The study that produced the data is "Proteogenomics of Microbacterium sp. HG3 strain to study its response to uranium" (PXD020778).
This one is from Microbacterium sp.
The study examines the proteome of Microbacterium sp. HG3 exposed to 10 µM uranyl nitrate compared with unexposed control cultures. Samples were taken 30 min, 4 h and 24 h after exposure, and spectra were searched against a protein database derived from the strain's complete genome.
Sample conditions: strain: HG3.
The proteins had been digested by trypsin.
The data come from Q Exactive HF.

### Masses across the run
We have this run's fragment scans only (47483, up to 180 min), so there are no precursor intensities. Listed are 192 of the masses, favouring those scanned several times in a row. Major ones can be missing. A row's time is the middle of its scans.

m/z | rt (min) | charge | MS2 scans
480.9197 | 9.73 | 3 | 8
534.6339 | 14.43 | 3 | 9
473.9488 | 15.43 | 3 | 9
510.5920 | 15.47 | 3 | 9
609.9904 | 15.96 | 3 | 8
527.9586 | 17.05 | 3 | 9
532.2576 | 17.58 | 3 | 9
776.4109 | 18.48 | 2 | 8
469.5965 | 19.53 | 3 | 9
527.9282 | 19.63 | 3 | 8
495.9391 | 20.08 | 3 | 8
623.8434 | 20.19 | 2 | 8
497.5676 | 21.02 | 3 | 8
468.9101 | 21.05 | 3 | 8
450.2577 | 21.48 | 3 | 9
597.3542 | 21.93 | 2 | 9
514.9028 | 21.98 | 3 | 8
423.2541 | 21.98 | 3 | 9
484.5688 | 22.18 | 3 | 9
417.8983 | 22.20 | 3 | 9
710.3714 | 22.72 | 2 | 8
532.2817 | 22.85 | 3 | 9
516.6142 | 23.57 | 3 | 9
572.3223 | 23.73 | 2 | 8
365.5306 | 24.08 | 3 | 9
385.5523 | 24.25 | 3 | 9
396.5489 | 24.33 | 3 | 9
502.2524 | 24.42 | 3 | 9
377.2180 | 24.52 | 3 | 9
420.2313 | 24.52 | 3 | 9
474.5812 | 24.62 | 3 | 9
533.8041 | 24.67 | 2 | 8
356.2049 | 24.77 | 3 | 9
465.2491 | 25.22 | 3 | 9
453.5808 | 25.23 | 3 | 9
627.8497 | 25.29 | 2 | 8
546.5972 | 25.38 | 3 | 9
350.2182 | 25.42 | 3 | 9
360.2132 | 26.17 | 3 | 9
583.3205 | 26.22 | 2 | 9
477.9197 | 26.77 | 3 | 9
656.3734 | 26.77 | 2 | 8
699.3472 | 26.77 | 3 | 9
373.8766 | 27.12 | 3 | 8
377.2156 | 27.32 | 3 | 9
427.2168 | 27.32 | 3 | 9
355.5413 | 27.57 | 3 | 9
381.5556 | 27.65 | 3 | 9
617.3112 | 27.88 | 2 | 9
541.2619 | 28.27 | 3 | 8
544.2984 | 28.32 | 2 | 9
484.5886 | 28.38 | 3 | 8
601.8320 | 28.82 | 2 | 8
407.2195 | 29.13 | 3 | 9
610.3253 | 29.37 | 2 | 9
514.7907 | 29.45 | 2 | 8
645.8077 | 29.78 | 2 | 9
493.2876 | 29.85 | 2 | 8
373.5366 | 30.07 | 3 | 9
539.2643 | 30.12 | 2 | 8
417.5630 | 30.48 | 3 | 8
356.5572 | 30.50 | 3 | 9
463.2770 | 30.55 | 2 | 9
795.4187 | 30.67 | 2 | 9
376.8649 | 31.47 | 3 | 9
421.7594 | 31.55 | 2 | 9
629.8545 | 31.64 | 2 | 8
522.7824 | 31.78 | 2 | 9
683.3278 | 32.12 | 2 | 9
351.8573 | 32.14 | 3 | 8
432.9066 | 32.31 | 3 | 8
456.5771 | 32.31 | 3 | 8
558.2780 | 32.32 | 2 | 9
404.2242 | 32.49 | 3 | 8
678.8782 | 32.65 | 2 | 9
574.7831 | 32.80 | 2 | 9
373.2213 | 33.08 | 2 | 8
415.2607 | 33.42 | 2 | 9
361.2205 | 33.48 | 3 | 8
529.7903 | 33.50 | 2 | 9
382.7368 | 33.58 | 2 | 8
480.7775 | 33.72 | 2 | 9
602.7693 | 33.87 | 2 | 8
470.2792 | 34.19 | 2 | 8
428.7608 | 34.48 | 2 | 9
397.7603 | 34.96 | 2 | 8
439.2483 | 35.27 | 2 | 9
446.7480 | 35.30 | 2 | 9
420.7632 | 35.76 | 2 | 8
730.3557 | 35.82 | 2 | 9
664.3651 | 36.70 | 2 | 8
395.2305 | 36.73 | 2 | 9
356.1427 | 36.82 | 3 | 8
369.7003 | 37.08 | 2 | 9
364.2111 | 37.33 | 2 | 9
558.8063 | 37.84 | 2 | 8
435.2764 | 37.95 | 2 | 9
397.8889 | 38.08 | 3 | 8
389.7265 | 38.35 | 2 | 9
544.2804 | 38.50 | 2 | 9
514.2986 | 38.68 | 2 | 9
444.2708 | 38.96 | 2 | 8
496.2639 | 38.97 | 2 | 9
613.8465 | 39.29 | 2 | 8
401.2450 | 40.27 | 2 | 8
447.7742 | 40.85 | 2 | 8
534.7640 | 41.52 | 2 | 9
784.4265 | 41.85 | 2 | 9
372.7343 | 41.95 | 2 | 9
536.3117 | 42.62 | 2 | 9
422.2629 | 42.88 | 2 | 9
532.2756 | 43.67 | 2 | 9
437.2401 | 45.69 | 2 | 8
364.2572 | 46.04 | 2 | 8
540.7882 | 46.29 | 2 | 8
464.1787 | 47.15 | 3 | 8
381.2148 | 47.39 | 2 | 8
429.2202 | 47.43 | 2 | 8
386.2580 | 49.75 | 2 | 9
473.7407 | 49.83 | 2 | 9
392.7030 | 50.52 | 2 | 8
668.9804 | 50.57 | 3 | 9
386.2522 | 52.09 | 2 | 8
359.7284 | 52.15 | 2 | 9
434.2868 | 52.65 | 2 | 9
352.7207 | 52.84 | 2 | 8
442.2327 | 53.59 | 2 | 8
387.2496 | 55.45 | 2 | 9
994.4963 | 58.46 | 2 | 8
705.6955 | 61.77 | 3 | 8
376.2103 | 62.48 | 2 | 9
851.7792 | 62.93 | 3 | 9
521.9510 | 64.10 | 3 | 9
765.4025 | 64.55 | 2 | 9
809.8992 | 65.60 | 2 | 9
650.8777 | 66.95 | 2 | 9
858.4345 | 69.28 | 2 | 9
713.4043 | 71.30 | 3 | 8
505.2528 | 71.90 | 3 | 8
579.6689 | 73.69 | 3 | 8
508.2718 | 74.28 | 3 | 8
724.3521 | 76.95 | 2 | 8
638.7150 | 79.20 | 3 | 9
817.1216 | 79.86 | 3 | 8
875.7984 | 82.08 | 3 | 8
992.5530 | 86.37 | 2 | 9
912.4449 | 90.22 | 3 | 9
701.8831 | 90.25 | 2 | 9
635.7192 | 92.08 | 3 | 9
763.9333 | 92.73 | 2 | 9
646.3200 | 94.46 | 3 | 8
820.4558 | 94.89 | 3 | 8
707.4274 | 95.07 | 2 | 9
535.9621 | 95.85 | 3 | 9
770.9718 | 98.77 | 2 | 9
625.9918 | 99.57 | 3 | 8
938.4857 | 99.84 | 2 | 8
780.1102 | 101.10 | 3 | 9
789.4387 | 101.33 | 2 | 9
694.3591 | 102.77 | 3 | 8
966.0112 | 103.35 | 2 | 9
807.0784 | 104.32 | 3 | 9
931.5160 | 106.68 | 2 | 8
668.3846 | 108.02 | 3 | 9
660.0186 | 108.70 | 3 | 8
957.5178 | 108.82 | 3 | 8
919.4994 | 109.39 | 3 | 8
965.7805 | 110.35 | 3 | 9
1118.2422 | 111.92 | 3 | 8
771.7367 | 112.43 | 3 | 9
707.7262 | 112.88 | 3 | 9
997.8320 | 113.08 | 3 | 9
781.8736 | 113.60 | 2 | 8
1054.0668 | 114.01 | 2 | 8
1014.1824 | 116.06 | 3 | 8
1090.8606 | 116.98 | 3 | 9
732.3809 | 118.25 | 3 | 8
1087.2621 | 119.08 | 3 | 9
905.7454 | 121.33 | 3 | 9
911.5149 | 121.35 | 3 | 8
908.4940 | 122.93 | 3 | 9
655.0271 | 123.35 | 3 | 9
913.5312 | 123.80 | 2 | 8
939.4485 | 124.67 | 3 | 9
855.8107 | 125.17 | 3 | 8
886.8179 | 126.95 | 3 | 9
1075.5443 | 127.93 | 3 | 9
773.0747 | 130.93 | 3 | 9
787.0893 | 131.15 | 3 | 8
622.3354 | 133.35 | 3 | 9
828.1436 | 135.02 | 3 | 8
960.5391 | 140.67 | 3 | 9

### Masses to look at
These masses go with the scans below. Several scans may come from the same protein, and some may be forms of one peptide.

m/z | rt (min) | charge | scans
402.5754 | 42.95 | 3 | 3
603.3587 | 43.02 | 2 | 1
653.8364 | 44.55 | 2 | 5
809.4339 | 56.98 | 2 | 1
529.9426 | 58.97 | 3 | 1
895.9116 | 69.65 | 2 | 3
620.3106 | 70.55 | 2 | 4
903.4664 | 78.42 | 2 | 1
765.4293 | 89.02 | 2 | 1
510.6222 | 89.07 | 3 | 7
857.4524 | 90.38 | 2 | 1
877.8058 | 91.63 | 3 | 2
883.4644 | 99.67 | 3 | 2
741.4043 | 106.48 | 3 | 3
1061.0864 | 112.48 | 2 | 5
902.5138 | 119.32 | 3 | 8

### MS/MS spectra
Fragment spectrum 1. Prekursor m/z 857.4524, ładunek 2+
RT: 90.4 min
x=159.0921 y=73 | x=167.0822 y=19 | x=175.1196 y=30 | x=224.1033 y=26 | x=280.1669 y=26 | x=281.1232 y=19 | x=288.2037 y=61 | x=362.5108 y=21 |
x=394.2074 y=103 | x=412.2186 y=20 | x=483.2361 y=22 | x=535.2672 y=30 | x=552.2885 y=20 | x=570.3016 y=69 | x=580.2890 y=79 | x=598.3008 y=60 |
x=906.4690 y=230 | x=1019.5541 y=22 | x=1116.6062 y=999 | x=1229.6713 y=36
Peptide call: WGGPSLPLPTGAYELR, probability 90%
Matched peaks: {"immonium W": 159.0921, "y1": 175.1196, "y2": 288.2037, "a6": 570.3016, "b6-H2O": 580.2890, "b6": 598.3008, "y8": 906.4690, "y9": 1019.5541, "y10": 1116.6062}

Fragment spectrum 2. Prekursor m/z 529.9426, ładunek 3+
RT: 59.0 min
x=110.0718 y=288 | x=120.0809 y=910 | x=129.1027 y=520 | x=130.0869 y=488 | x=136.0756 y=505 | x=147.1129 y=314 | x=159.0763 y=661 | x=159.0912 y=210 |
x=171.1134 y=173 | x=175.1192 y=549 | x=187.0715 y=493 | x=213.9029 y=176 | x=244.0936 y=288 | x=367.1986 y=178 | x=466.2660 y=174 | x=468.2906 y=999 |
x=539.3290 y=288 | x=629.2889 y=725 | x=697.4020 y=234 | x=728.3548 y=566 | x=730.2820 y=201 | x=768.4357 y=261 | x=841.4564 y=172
Peptide call: DAGAASVTFASAAPPVR, probability 90%
Matched peaks: {"immonium F": 120.0809, "a2": 159.0763, "y1": 175.1192, "b2": 187.0715, "b3": 244.0936, "y4": 468.2906, "y5": 539.3290, "y7": 697.4020, "y8": 768.4357}

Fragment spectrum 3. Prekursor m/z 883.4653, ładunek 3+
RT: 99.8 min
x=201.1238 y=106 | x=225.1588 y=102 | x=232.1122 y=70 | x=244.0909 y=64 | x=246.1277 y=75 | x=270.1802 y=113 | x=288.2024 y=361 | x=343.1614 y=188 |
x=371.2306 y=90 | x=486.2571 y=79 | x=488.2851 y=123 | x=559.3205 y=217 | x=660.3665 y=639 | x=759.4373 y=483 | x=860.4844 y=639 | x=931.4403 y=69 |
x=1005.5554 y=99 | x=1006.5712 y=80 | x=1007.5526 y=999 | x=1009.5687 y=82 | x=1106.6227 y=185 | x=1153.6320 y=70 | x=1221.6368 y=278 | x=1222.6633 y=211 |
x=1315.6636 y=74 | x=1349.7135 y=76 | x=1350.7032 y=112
Peptide call: IGVTDSEGAKLEVQDVFTVTAAELR, probability 99%
Matched peaks: {"int. VT": 201.1238, "int. QD": 244.0909, "b3": 270.1802, "y2": 288.2024, "int. VQD": 343.1614, "b4": 371.2306, "b5": 486.2571, "y4": 488.2851, "y5": 559.3205, "y6": 660.3665, "y7": 759.4373, "y8": 860.4844, "y9": 1007.5526, "y10": 1106.6227, "y11": 1221.6368, "y12": 1349.7135}

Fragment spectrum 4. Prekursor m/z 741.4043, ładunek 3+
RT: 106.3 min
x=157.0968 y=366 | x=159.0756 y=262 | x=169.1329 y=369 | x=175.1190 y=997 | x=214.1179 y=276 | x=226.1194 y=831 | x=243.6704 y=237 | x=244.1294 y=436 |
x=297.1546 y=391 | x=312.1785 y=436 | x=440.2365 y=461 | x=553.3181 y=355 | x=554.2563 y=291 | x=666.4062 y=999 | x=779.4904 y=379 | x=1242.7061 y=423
Peptide call: VGSAPVNQDIYDALLLLQHR, probability 90%
Matched peaks: {"b2": 157.0968, "int. SA": 159.0756, "y1": 175.1190, "int. VN": 214.1179, "b3-H2O": 226.1194, "b3": 244.1294, "b4-H2O": 297.1546, "y2": 312.1785, "y3": 440.2365, "y4": 553.3181, "int. PVNQD": 554.2563, "y5": 666.4062, "y6": 779.4904}

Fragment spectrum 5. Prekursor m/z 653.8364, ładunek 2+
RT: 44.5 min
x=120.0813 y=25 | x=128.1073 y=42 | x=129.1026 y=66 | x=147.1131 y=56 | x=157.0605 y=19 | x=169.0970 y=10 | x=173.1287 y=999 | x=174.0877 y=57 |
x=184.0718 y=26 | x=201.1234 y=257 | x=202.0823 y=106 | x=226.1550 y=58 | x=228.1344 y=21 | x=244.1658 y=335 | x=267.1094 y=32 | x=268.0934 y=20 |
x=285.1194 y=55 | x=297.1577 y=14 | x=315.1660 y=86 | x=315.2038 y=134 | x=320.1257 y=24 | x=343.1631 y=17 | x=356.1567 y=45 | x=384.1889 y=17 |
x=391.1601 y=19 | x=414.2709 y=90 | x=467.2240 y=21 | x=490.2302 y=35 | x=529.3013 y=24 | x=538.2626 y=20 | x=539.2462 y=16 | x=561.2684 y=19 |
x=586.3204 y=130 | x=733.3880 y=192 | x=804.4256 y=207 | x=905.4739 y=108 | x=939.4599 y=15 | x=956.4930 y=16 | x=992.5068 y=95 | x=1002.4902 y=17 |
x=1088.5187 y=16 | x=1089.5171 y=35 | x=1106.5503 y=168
Peptide call: SINSTAFGDVAPK, probability 99%
Matched peaks: {"immonium F": 120.0813, "y1-H2O": 129.1026, "y1": 147.1131, "int. AP": 169.0970, "a2": 173.1287, "int. NS-CO": 174.0877, "int. NS-H2O": 184.0718, "b2": 201.1234, "int. NS": 202.0823, "y2-H2O": 226.1550, "int. IN": 228.1344, "y2": 244.1658, "b3-H2O": 297.1577, "b3": 315.1660, "y3": 315.2038, "int. FGD": 320.1257, "int. GDVA": 343.1631, "b4-H2O": 384.1889, "int. AFGD": 391.1601, "y4": 414.2709, "y5": 529.3013, "y6": 586.3204, "y7": 733.3880, "y8": 804.4256, "y9": 905.4739, "y10": 992.5068, "y11-NH3": 1089.5171, "y11": 1106.5503}

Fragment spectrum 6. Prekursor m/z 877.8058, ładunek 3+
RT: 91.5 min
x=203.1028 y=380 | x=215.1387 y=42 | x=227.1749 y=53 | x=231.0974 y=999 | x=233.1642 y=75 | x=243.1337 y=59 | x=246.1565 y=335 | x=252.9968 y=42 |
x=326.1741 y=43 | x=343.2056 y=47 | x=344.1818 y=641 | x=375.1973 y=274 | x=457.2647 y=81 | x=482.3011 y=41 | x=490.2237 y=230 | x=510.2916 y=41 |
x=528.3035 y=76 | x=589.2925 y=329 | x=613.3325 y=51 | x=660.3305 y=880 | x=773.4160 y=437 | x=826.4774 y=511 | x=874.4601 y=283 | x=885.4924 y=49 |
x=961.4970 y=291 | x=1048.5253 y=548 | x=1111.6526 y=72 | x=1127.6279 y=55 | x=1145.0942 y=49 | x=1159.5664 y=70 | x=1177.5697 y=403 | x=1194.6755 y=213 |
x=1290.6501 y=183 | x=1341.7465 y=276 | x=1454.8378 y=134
Peptide call: TELLAAARPGTLFIESSTIAVDEAR, probability 99%
Matched peaks: {"a2": 203.1028, "int. TL": 215.1387, "int. LL": 227.1749, "b2": 231.0974, "int. EL": 243.1337, "y2": 246.1565, "b3-H2O": 326.1741, "b3": 344.1818, "y3": 375.1973, "b4": 457.2647, "y4": 490.2237, "b5-H2O": 510.2916, "b5": 528.3035, "y5": 589.2925, "y6": 660.3305, "y7": 773.4160, "b8": 826.4774, "y8": 874.4601, "y9": 961.4970, "y10": 1048.5253, "y11-H2O": 1159.5664, "y11": 1177.5697, "b12": 1194.6755, "y12": 1290.6501, "b13": 1341.7465, "b14": 1454.8378}

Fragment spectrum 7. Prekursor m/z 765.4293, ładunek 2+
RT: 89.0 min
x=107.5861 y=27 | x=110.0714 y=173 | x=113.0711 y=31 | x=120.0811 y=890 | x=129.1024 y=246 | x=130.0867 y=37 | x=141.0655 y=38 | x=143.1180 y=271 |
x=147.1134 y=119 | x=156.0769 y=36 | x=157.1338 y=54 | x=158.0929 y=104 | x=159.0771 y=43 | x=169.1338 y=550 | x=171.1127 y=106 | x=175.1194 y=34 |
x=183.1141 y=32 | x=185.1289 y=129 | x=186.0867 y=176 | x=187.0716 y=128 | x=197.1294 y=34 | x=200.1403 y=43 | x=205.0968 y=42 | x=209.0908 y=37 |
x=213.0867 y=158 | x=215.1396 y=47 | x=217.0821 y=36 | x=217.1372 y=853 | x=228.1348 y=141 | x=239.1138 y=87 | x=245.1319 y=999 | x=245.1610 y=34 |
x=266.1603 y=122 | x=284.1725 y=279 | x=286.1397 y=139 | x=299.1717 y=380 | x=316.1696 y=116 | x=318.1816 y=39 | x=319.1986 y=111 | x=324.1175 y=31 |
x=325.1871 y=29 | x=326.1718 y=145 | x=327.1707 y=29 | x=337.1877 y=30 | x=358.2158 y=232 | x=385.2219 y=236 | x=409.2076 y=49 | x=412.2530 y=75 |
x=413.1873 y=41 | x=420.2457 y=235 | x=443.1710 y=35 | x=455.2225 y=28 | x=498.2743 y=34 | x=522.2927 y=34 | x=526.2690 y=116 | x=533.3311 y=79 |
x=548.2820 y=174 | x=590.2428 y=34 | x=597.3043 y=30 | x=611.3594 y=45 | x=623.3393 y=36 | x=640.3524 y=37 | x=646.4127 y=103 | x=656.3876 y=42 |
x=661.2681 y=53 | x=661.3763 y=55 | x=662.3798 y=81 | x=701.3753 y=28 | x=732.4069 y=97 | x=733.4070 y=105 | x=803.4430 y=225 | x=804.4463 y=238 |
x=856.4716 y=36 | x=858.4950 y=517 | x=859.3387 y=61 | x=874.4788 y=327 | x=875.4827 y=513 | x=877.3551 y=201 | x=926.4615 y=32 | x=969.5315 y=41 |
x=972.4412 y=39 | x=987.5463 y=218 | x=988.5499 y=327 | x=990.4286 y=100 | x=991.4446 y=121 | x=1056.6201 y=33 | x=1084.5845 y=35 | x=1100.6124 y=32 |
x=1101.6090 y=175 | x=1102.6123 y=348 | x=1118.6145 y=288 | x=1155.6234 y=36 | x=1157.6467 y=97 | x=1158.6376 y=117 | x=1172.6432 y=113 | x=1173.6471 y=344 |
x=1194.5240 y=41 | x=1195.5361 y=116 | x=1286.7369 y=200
Peptide call: LMLANLAAALYTHK, probability 99%
Matched peaks: {"immonium H": 110.0714, "y1-H2O": 129.1024, "y1-NH3": 130.0867, "y1": 147.1134, "a2": 217.1372, "b2": 245.1319, "y2-H2O": 266.1603, "y2": 284.1725, "int. LAN": 299.1717, "int. MLA": 316.1696, "b3": 358.2158, "y3": 385.2219, "b5-NH3": 526.2690, "y4": 548.2820, "b6": 656.3876, "y5": 661.3763, "y6": 732.4069, "y7": 803.4430, "y8-H2O": 856.4716, "y8": 874.4788, "y10-NH3": 1084.5845, "y10": 1101.6090, "y11-NH3": 1155.6234, "y11": 1172.6432}
Probably mixed in: TGHM(ox)FASEIFGIEPDLITTAK (3+), giving b2 159.0771, y3 319.1986, y4 420.2457, b4 443.1710, y5 533.3311, b5 590.2428, y6 646.4127, y8 858.4950, b8 877.3551, y11 1157.6467, b11 1194.5240

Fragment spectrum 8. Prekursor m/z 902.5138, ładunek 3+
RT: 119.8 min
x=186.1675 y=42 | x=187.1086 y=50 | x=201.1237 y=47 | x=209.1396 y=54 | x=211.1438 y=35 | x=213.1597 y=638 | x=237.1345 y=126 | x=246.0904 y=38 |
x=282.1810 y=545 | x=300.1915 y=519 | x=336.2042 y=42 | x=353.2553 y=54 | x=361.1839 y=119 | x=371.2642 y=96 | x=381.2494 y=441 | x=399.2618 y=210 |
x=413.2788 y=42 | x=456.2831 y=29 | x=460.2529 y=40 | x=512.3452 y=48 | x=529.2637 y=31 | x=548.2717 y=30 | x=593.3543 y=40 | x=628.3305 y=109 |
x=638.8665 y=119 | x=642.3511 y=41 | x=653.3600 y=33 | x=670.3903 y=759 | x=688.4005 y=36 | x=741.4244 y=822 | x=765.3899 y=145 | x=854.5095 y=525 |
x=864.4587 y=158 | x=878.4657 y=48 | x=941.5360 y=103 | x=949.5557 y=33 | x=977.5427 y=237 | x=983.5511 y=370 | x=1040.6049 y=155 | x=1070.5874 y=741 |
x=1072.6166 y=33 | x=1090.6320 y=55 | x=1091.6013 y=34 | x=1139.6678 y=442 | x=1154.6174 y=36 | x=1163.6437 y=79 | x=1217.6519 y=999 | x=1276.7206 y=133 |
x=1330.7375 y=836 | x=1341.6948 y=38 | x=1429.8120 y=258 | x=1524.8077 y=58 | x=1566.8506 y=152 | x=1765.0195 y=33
Peptide call: VLSVIGDKEVVHVLFSEIAPLVADR, probability 99%
Matched peaks: {"int. SV": 187.1086, "int. LS": 201.1237, "int. VH-CO": 209.1396, "int. PL": 211.1438, "b2": 213.1597, "int. VH": 237.1345, "b3-H2O": 282.1810, "b3": 300.1915, "int. VVH": 336.2042, "y3": 361.1839, "a4": 371.2642, "b4-H2O": 381.2494, "b4": 399.2618, "int. LSVI": 413.2788, "int. KEVV": 456.2831, "y4": 460.2529, "b5": 512.3452, "b12^2": 638.8665, "y6-NH3": 653.3600, "y6": 670.3903, "b13^2": 688.4005, "y7": 741.4244, "y8": 854.5095, "b9": 941.5360, "y9": 983.5511, "b10": 1040.6049, "y10": 1070.5874, "b11": 1139.6678, "y11": 1217.6519, "b12": 1276.7206, "y12": 1330.7375, "y13": 1429.8120, "y14": 1566.8506, "y16": 1765.0195}

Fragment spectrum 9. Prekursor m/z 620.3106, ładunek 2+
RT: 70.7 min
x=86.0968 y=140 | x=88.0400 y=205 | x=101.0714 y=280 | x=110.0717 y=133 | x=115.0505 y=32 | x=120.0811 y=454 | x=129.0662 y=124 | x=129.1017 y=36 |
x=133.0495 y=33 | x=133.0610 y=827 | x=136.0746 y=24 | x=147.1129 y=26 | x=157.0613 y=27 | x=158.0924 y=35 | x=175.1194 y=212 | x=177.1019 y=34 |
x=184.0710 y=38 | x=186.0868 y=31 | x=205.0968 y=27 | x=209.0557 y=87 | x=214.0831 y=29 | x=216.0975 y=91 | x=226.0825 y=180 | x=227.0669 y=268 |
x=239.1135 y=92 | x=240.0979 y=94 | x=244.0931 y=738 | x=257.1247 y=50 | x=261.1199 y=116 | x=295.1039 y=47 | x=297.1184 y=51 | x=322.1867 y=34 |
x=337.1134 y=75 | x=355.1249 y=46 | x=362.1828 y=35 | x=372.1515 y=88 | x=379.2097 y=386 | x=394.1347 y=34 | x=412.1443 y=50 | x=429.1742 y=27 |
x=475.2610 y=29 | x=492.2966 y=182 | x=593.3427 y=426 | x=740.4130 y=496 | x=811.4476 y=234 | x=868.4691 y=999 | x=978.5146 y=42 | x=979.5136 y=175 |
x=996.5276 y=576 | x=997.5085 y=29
Peptide call: DQQGAFTIGFR, probability 99%
Matched peaks: {"immonium L/I": 86.0968, "a1": 88.0400, "immonium Q": 101.0714, "immonium F": 120.0811, "int. GA": 129.0662, "y1-NH3": 158.0924, "y1": 175.1194, "int. GF-CO": 177.1019, "int. QG": 186.0868, "int. GF": 205.0968, "a2": 216.0975, "b2-H2O": 226.0825, "b2-NH3": 227.0669, "b2": 244.0931, "int. QQ": 257.1247, "y2": 322.1867, "b3-NH3": 355.1249, "y3-NH3": 362.1828, "b3": 372.1515, "y3": 379.2097, "b4-NH3": 412.1443, "b4": 429.1742, "y4": 492.2966, "y5": 593.3427, "y6": 740.4130, "y7": 811.4476, "y8": 868.4691, "y9-H2O": 978.5146, "y9": 996.5276}

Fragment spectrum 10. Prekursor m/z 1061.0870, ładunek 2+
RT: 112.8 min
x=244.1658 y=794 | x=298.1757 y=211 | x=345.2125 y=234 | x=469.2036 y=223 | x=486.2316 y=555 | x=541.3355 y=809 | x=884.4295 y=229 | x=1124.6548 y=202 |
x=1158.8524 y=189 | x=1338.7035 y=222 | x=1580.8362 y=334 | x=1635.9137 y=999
Peptide call: KGDNAPMAVIELVLEPVTPK, probability 90%
Matched peaks: {"y2": 244.1658, "int. PVT": 298.1757, "y3": 345.2125, "b5-NH3": 469.2036, "b5": 486.2316, "y5": 541.3355, "b9": 884.4295, "y10": 1124.6548, "b13": 1338.7035, "b15": 1580.8362}

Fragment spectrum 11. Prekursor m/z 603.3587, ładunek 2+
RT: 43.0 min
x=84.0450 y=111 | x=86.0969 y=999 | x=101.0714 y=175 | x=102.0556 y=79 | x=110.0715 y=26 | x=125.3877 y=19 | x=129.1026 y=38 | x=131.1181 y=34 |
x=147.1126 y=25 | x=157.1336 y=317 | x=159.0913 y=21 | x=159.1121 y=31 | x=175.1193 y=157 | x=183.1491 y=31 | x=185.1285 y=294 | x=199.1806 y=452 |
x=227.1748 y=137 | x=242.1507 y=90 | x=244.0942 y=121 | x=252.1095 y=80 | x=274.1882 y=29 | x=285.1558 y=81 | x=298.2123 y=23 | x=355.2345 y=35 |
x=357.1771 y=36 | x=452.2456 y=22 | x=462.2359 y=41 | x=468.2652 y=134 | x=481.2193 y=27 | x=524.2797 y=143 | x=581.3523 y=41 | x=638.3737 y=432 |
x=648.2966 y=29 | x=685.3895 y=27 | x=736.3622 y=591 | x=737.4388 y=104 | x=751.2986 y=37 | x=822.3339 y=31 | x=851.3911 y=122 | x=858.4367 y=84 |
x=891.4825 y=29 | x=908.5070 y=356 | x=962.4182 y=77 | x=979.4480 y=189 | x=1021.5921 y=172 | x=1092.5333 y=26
Peptide call: ALLGNVGLGHVR, probability 99%
Matched peaks: {"immonium L/I": 86.0969, "immonium H": 110.0715, "a2": 157.1336, "y1": 175.1193, "b2": 185.1285, "int. LL-CO": 199.1806, "int. LL": 227.1748, "y2": 274.1882, "int. LGN": 285.1558, "b3": 298.2123, "b4": 355.2345, "b5-NH3": 452.2456, "y4": 468.2652, "y5": 581.3523, "y6": 638.3737, "y7": 737.4388, "y9-NH3": 891.4825, "y9": 908.5070, "y10": 1021.5921}
Probably mixed in: HNPETGDAEPLADWEK (3+), giving y1 147.1126, b2 252.1095, y3 462.2359, y5 648.2966, b7 751.2986, b8 822.3339, y7 858.4367

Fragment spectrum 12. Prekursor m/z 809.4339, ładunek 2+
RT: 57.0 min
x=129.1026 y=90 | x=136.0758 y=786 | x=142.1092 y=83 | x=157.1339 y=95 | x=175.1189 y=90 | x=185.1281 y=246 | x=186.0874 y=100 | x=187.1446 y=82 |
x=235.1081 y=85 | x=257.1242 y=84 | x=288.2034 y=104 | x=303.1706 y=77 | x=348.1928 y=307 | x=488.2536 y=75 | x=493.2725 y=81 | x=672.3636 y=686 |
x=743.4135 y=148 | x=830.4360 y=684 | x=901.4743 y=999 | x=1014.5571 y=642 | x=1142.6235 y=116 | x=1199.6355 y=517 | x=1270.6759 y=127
Peptide call: LAYAGQLASAPGTELR, probability 99%
Matched peaks: {"immonium Y": 136.0758, "a2": 157.1339, "y1": 175.1189, "b2": 185.1281, "int. GQ": 186.0874, "int. AY": 235.1081, "int. AGQ": 257.1242, "y2": 288.2034, "b3": 348.1928, "y6": 672.3636, "y7": 743.4135, "y8": 830.4360, "y9": 901.4743, "y10": 1014.5571, "y11": 1142.6235, "y12": 1199.6355, "y13": 1270.6759}

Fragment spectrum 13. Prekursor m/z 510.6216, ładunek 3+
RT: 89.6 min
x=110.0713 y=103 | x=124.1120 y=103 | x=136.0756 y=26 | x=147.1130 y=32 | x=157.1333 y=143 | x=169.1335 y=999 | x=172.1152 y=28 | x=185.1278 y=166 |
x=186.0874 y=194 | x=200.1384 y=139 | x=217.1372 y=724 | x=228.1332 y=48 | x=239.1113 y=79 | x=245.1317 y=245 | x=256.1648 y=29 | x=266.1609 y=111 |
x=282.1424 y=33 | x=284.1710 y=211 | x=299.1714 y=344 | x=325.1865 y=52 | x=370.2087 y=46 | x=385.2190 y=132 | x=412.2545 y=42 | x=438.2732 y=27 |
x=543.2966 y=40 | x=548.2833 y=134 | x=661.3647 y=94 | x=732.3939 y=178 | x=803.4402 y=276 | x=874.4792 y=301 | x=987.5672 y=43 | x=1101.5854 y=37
Same neutral mass as scan 7, at another charge. Recurring here: scan 7's y1, y2, y3, y4, y5, y6, y7 and y8.
Peptide call: LMLANLAAALYTHK, probability 99%
Matched peaks: {"immonium H": 110.0713, "immonium Y": 136.0756, "y1": 147.1130, "int. LA-CO": 157.1333, "int. LA": 185.1278, "int. AN": 186.0874, "int. NL-CO": 200.1384, "a2": 217.1372, "int. NL": 228.1332, "int. TH": 239.1113, "b2": 245.1317, "int. LAA": 256.1648, "y2-H2O": 266.1609, "y2": 284.1710, "int. LAN": 299.1714, "int. ANLA": 370.2087, "y3": 385.2190, "int. LANL": 412.2545, "b5": 543.2966, "y4": 548.2833, "y5": 661.3647, "y6": 732.3939, "y7": 803.4402, "y8": 874.4792, "y9": 987.5672}

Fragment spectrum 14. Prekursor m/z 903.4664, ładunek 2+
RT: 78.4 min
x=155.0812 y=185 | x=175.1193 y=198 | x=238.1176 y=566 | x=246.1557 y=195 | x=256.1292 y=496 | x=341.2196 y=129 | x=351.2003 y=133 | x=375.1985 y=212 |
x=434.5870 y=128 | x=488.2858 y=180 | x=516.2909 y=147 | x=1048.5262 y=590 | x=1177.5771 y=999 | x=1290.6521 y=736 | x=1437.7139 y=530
Relative to scan 6, the neutral mass is about 825.48 Da lighter. The peaks in common include that scan's y2, y3, y10, y11 and y12.
Peptide call: PGTLFIESSTIAVDEAR, probability 99%
Matched peaks: {"b2": 155.0812, "y1": 175.1193, "b3-H2O": 238.1176, "y2": 246.1557, "b3": 256.1292, "b4-H2O": 351.2003, "y3": 375.1985, "y10": 1048.5262, "y11": 1177.5771, "y12": 1290.6521, "y13": 1437.7139}

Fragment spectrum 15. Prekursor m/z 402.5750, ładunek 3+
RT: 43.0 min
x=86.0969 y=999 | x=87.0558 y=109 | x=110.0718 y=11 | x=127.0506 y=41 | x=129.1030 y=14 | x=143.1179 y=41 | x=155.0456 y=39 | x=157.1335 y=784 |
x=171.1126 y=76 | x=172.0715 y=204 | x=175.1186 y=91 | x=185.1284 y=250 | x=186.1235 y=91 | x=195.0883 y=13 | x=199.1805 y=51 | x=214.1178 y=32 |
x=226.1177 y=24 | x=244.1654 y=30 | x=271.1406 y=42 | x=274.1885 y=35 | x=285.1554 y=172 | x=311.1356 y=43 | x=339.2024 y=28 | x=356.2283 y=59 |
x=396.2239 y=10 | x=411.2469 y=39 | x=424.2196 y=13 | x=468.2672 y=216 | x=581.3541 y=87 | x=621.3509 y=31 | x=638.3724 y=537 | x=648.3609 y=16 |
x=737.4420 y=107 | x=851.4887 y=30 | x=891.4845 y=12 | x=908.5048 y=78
The same neutral mass as scan 11, in a different charge state and at about the same time. Shared peaks include that scan's b2, y1, y2, y4, y5, y6, y7 and y9.
Peptide call: ALLGNVGLGHVR, probability 99%
Matched peaks: {"immonium L/I": 86.0969, "immonium N": 87.0558, "immonium H": 110.0718, "int. LG-CO": 143.1179, "a2": 157.1335, "int. LG": 171.1126, "int. GN": 172.0715, "y1": 175.1186, "b2": 185.1284, "int. NV-CO": 186.1235, "int. GH": 195.0883, "int. NV": 214.1178, "int. GNV": 271.1406, "y2": 274.1885, "int. LGN": 285.1554, "y3": 411.2469, "y4": 468.2672, "y5": 581.3541, "y6-NH3": 621.3509, "y6": 638.3724, "y7": 737.4420, "y8": 851.4887, "y9-NH3": 891.4845, "y9": 908.5048}

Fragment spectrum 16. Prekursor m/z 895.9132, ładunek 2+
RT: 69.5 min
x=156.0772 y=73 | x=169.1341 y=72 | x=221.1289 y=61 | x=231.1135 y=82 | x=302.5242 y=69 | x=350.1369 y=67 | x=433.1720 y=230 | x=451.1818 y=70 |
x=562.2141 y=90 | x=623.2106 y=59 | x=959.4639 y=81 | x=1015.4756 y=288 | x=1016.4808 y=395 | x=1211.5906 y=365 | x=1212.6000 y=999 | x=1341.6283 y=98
Peptide call: SDFTEPVGPSFWERH, probability 90%
Matched peaks: {"y1": 156.0772, "b3": 350.1369, "b4-H2O": 433.1720, "b4": 451.1818, "b5-H2O": 562.2141, "y8": 1015.4756, "y10": 1211.5906}

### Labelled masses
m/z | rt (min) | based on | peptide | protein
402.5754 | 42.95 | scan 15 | ALLGNVGLGHVR | purF
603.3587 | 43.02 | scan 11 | ALLGNVGLGHVR | purF
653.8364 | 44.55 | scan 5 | SINSTAFGDVAPK | Extracellular solute-binding protein (A0AAJ5V9D1)
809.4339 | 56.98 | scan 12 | LAYAGQLASAPGTELR | TM0106 family RecB-like putative nuclease (A0ACD4B821)
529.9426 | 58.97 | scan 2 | DAGAASVTFASAAPPVR | purF
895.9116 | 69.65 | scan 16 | SDFTEPVGPSFWERH | Cytochrome bc1 complex Rieske iron-sulfur subunit (A0AAD3X840)
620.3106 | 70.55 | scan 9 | DQQGAFTIGFR | -
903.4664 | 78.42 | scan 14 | PGTLFIESSTIAVDEAR | mmsB
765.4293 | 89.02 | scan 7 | LMLANLAAALYTHK | rplQ
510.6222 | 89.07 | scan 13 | LMLANLAAALYTHK | rplQ
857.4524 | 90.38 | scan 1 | WGGPSLPLPTGAYELR | -
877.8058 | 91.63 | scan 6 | TELLAAARPGTLFIESSTIAVDEAR | mmsB
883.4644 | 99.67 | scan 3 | IGVTDSEGAKLEVQDVFTVTAAELR | -
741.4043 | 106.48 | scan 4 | VGSAPVNQDIYDALLLLQHR | purF
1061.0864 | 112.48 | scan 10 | KGDNAPMAVIELVLEPVTPK | rplQ
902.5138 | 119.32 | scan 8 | VLSVIGDKEVVHVLFSEIAPLVADR | rplQ

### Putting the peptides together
- Scans 2, 4, 11 and 15: 3 peptides of Amidophosphoribosyltransferase (purF, A0A4Y4B4J9, Microbacterium maritypicum). These scans cover residues 8-27, 63-74 and 391-407 of its 490 residues.
- Scans 6 and 14: 2 peptides of 3-hydroxyisobutyrate dehydrogenase (mmsB, A0ACD4B4L6, Microbacterium maritypicum). These scans cover residues 83-107 of its 301 residues.
- Scans 7, 8, 10 and 13: 3 peptides of Large ribosomal subunit protein bL17 (rplQ, A0A4Y4B5E9, Microbacterium maritypicum). These scans cover residues 19-32, 66-90 and 104-123 of its 186 residues.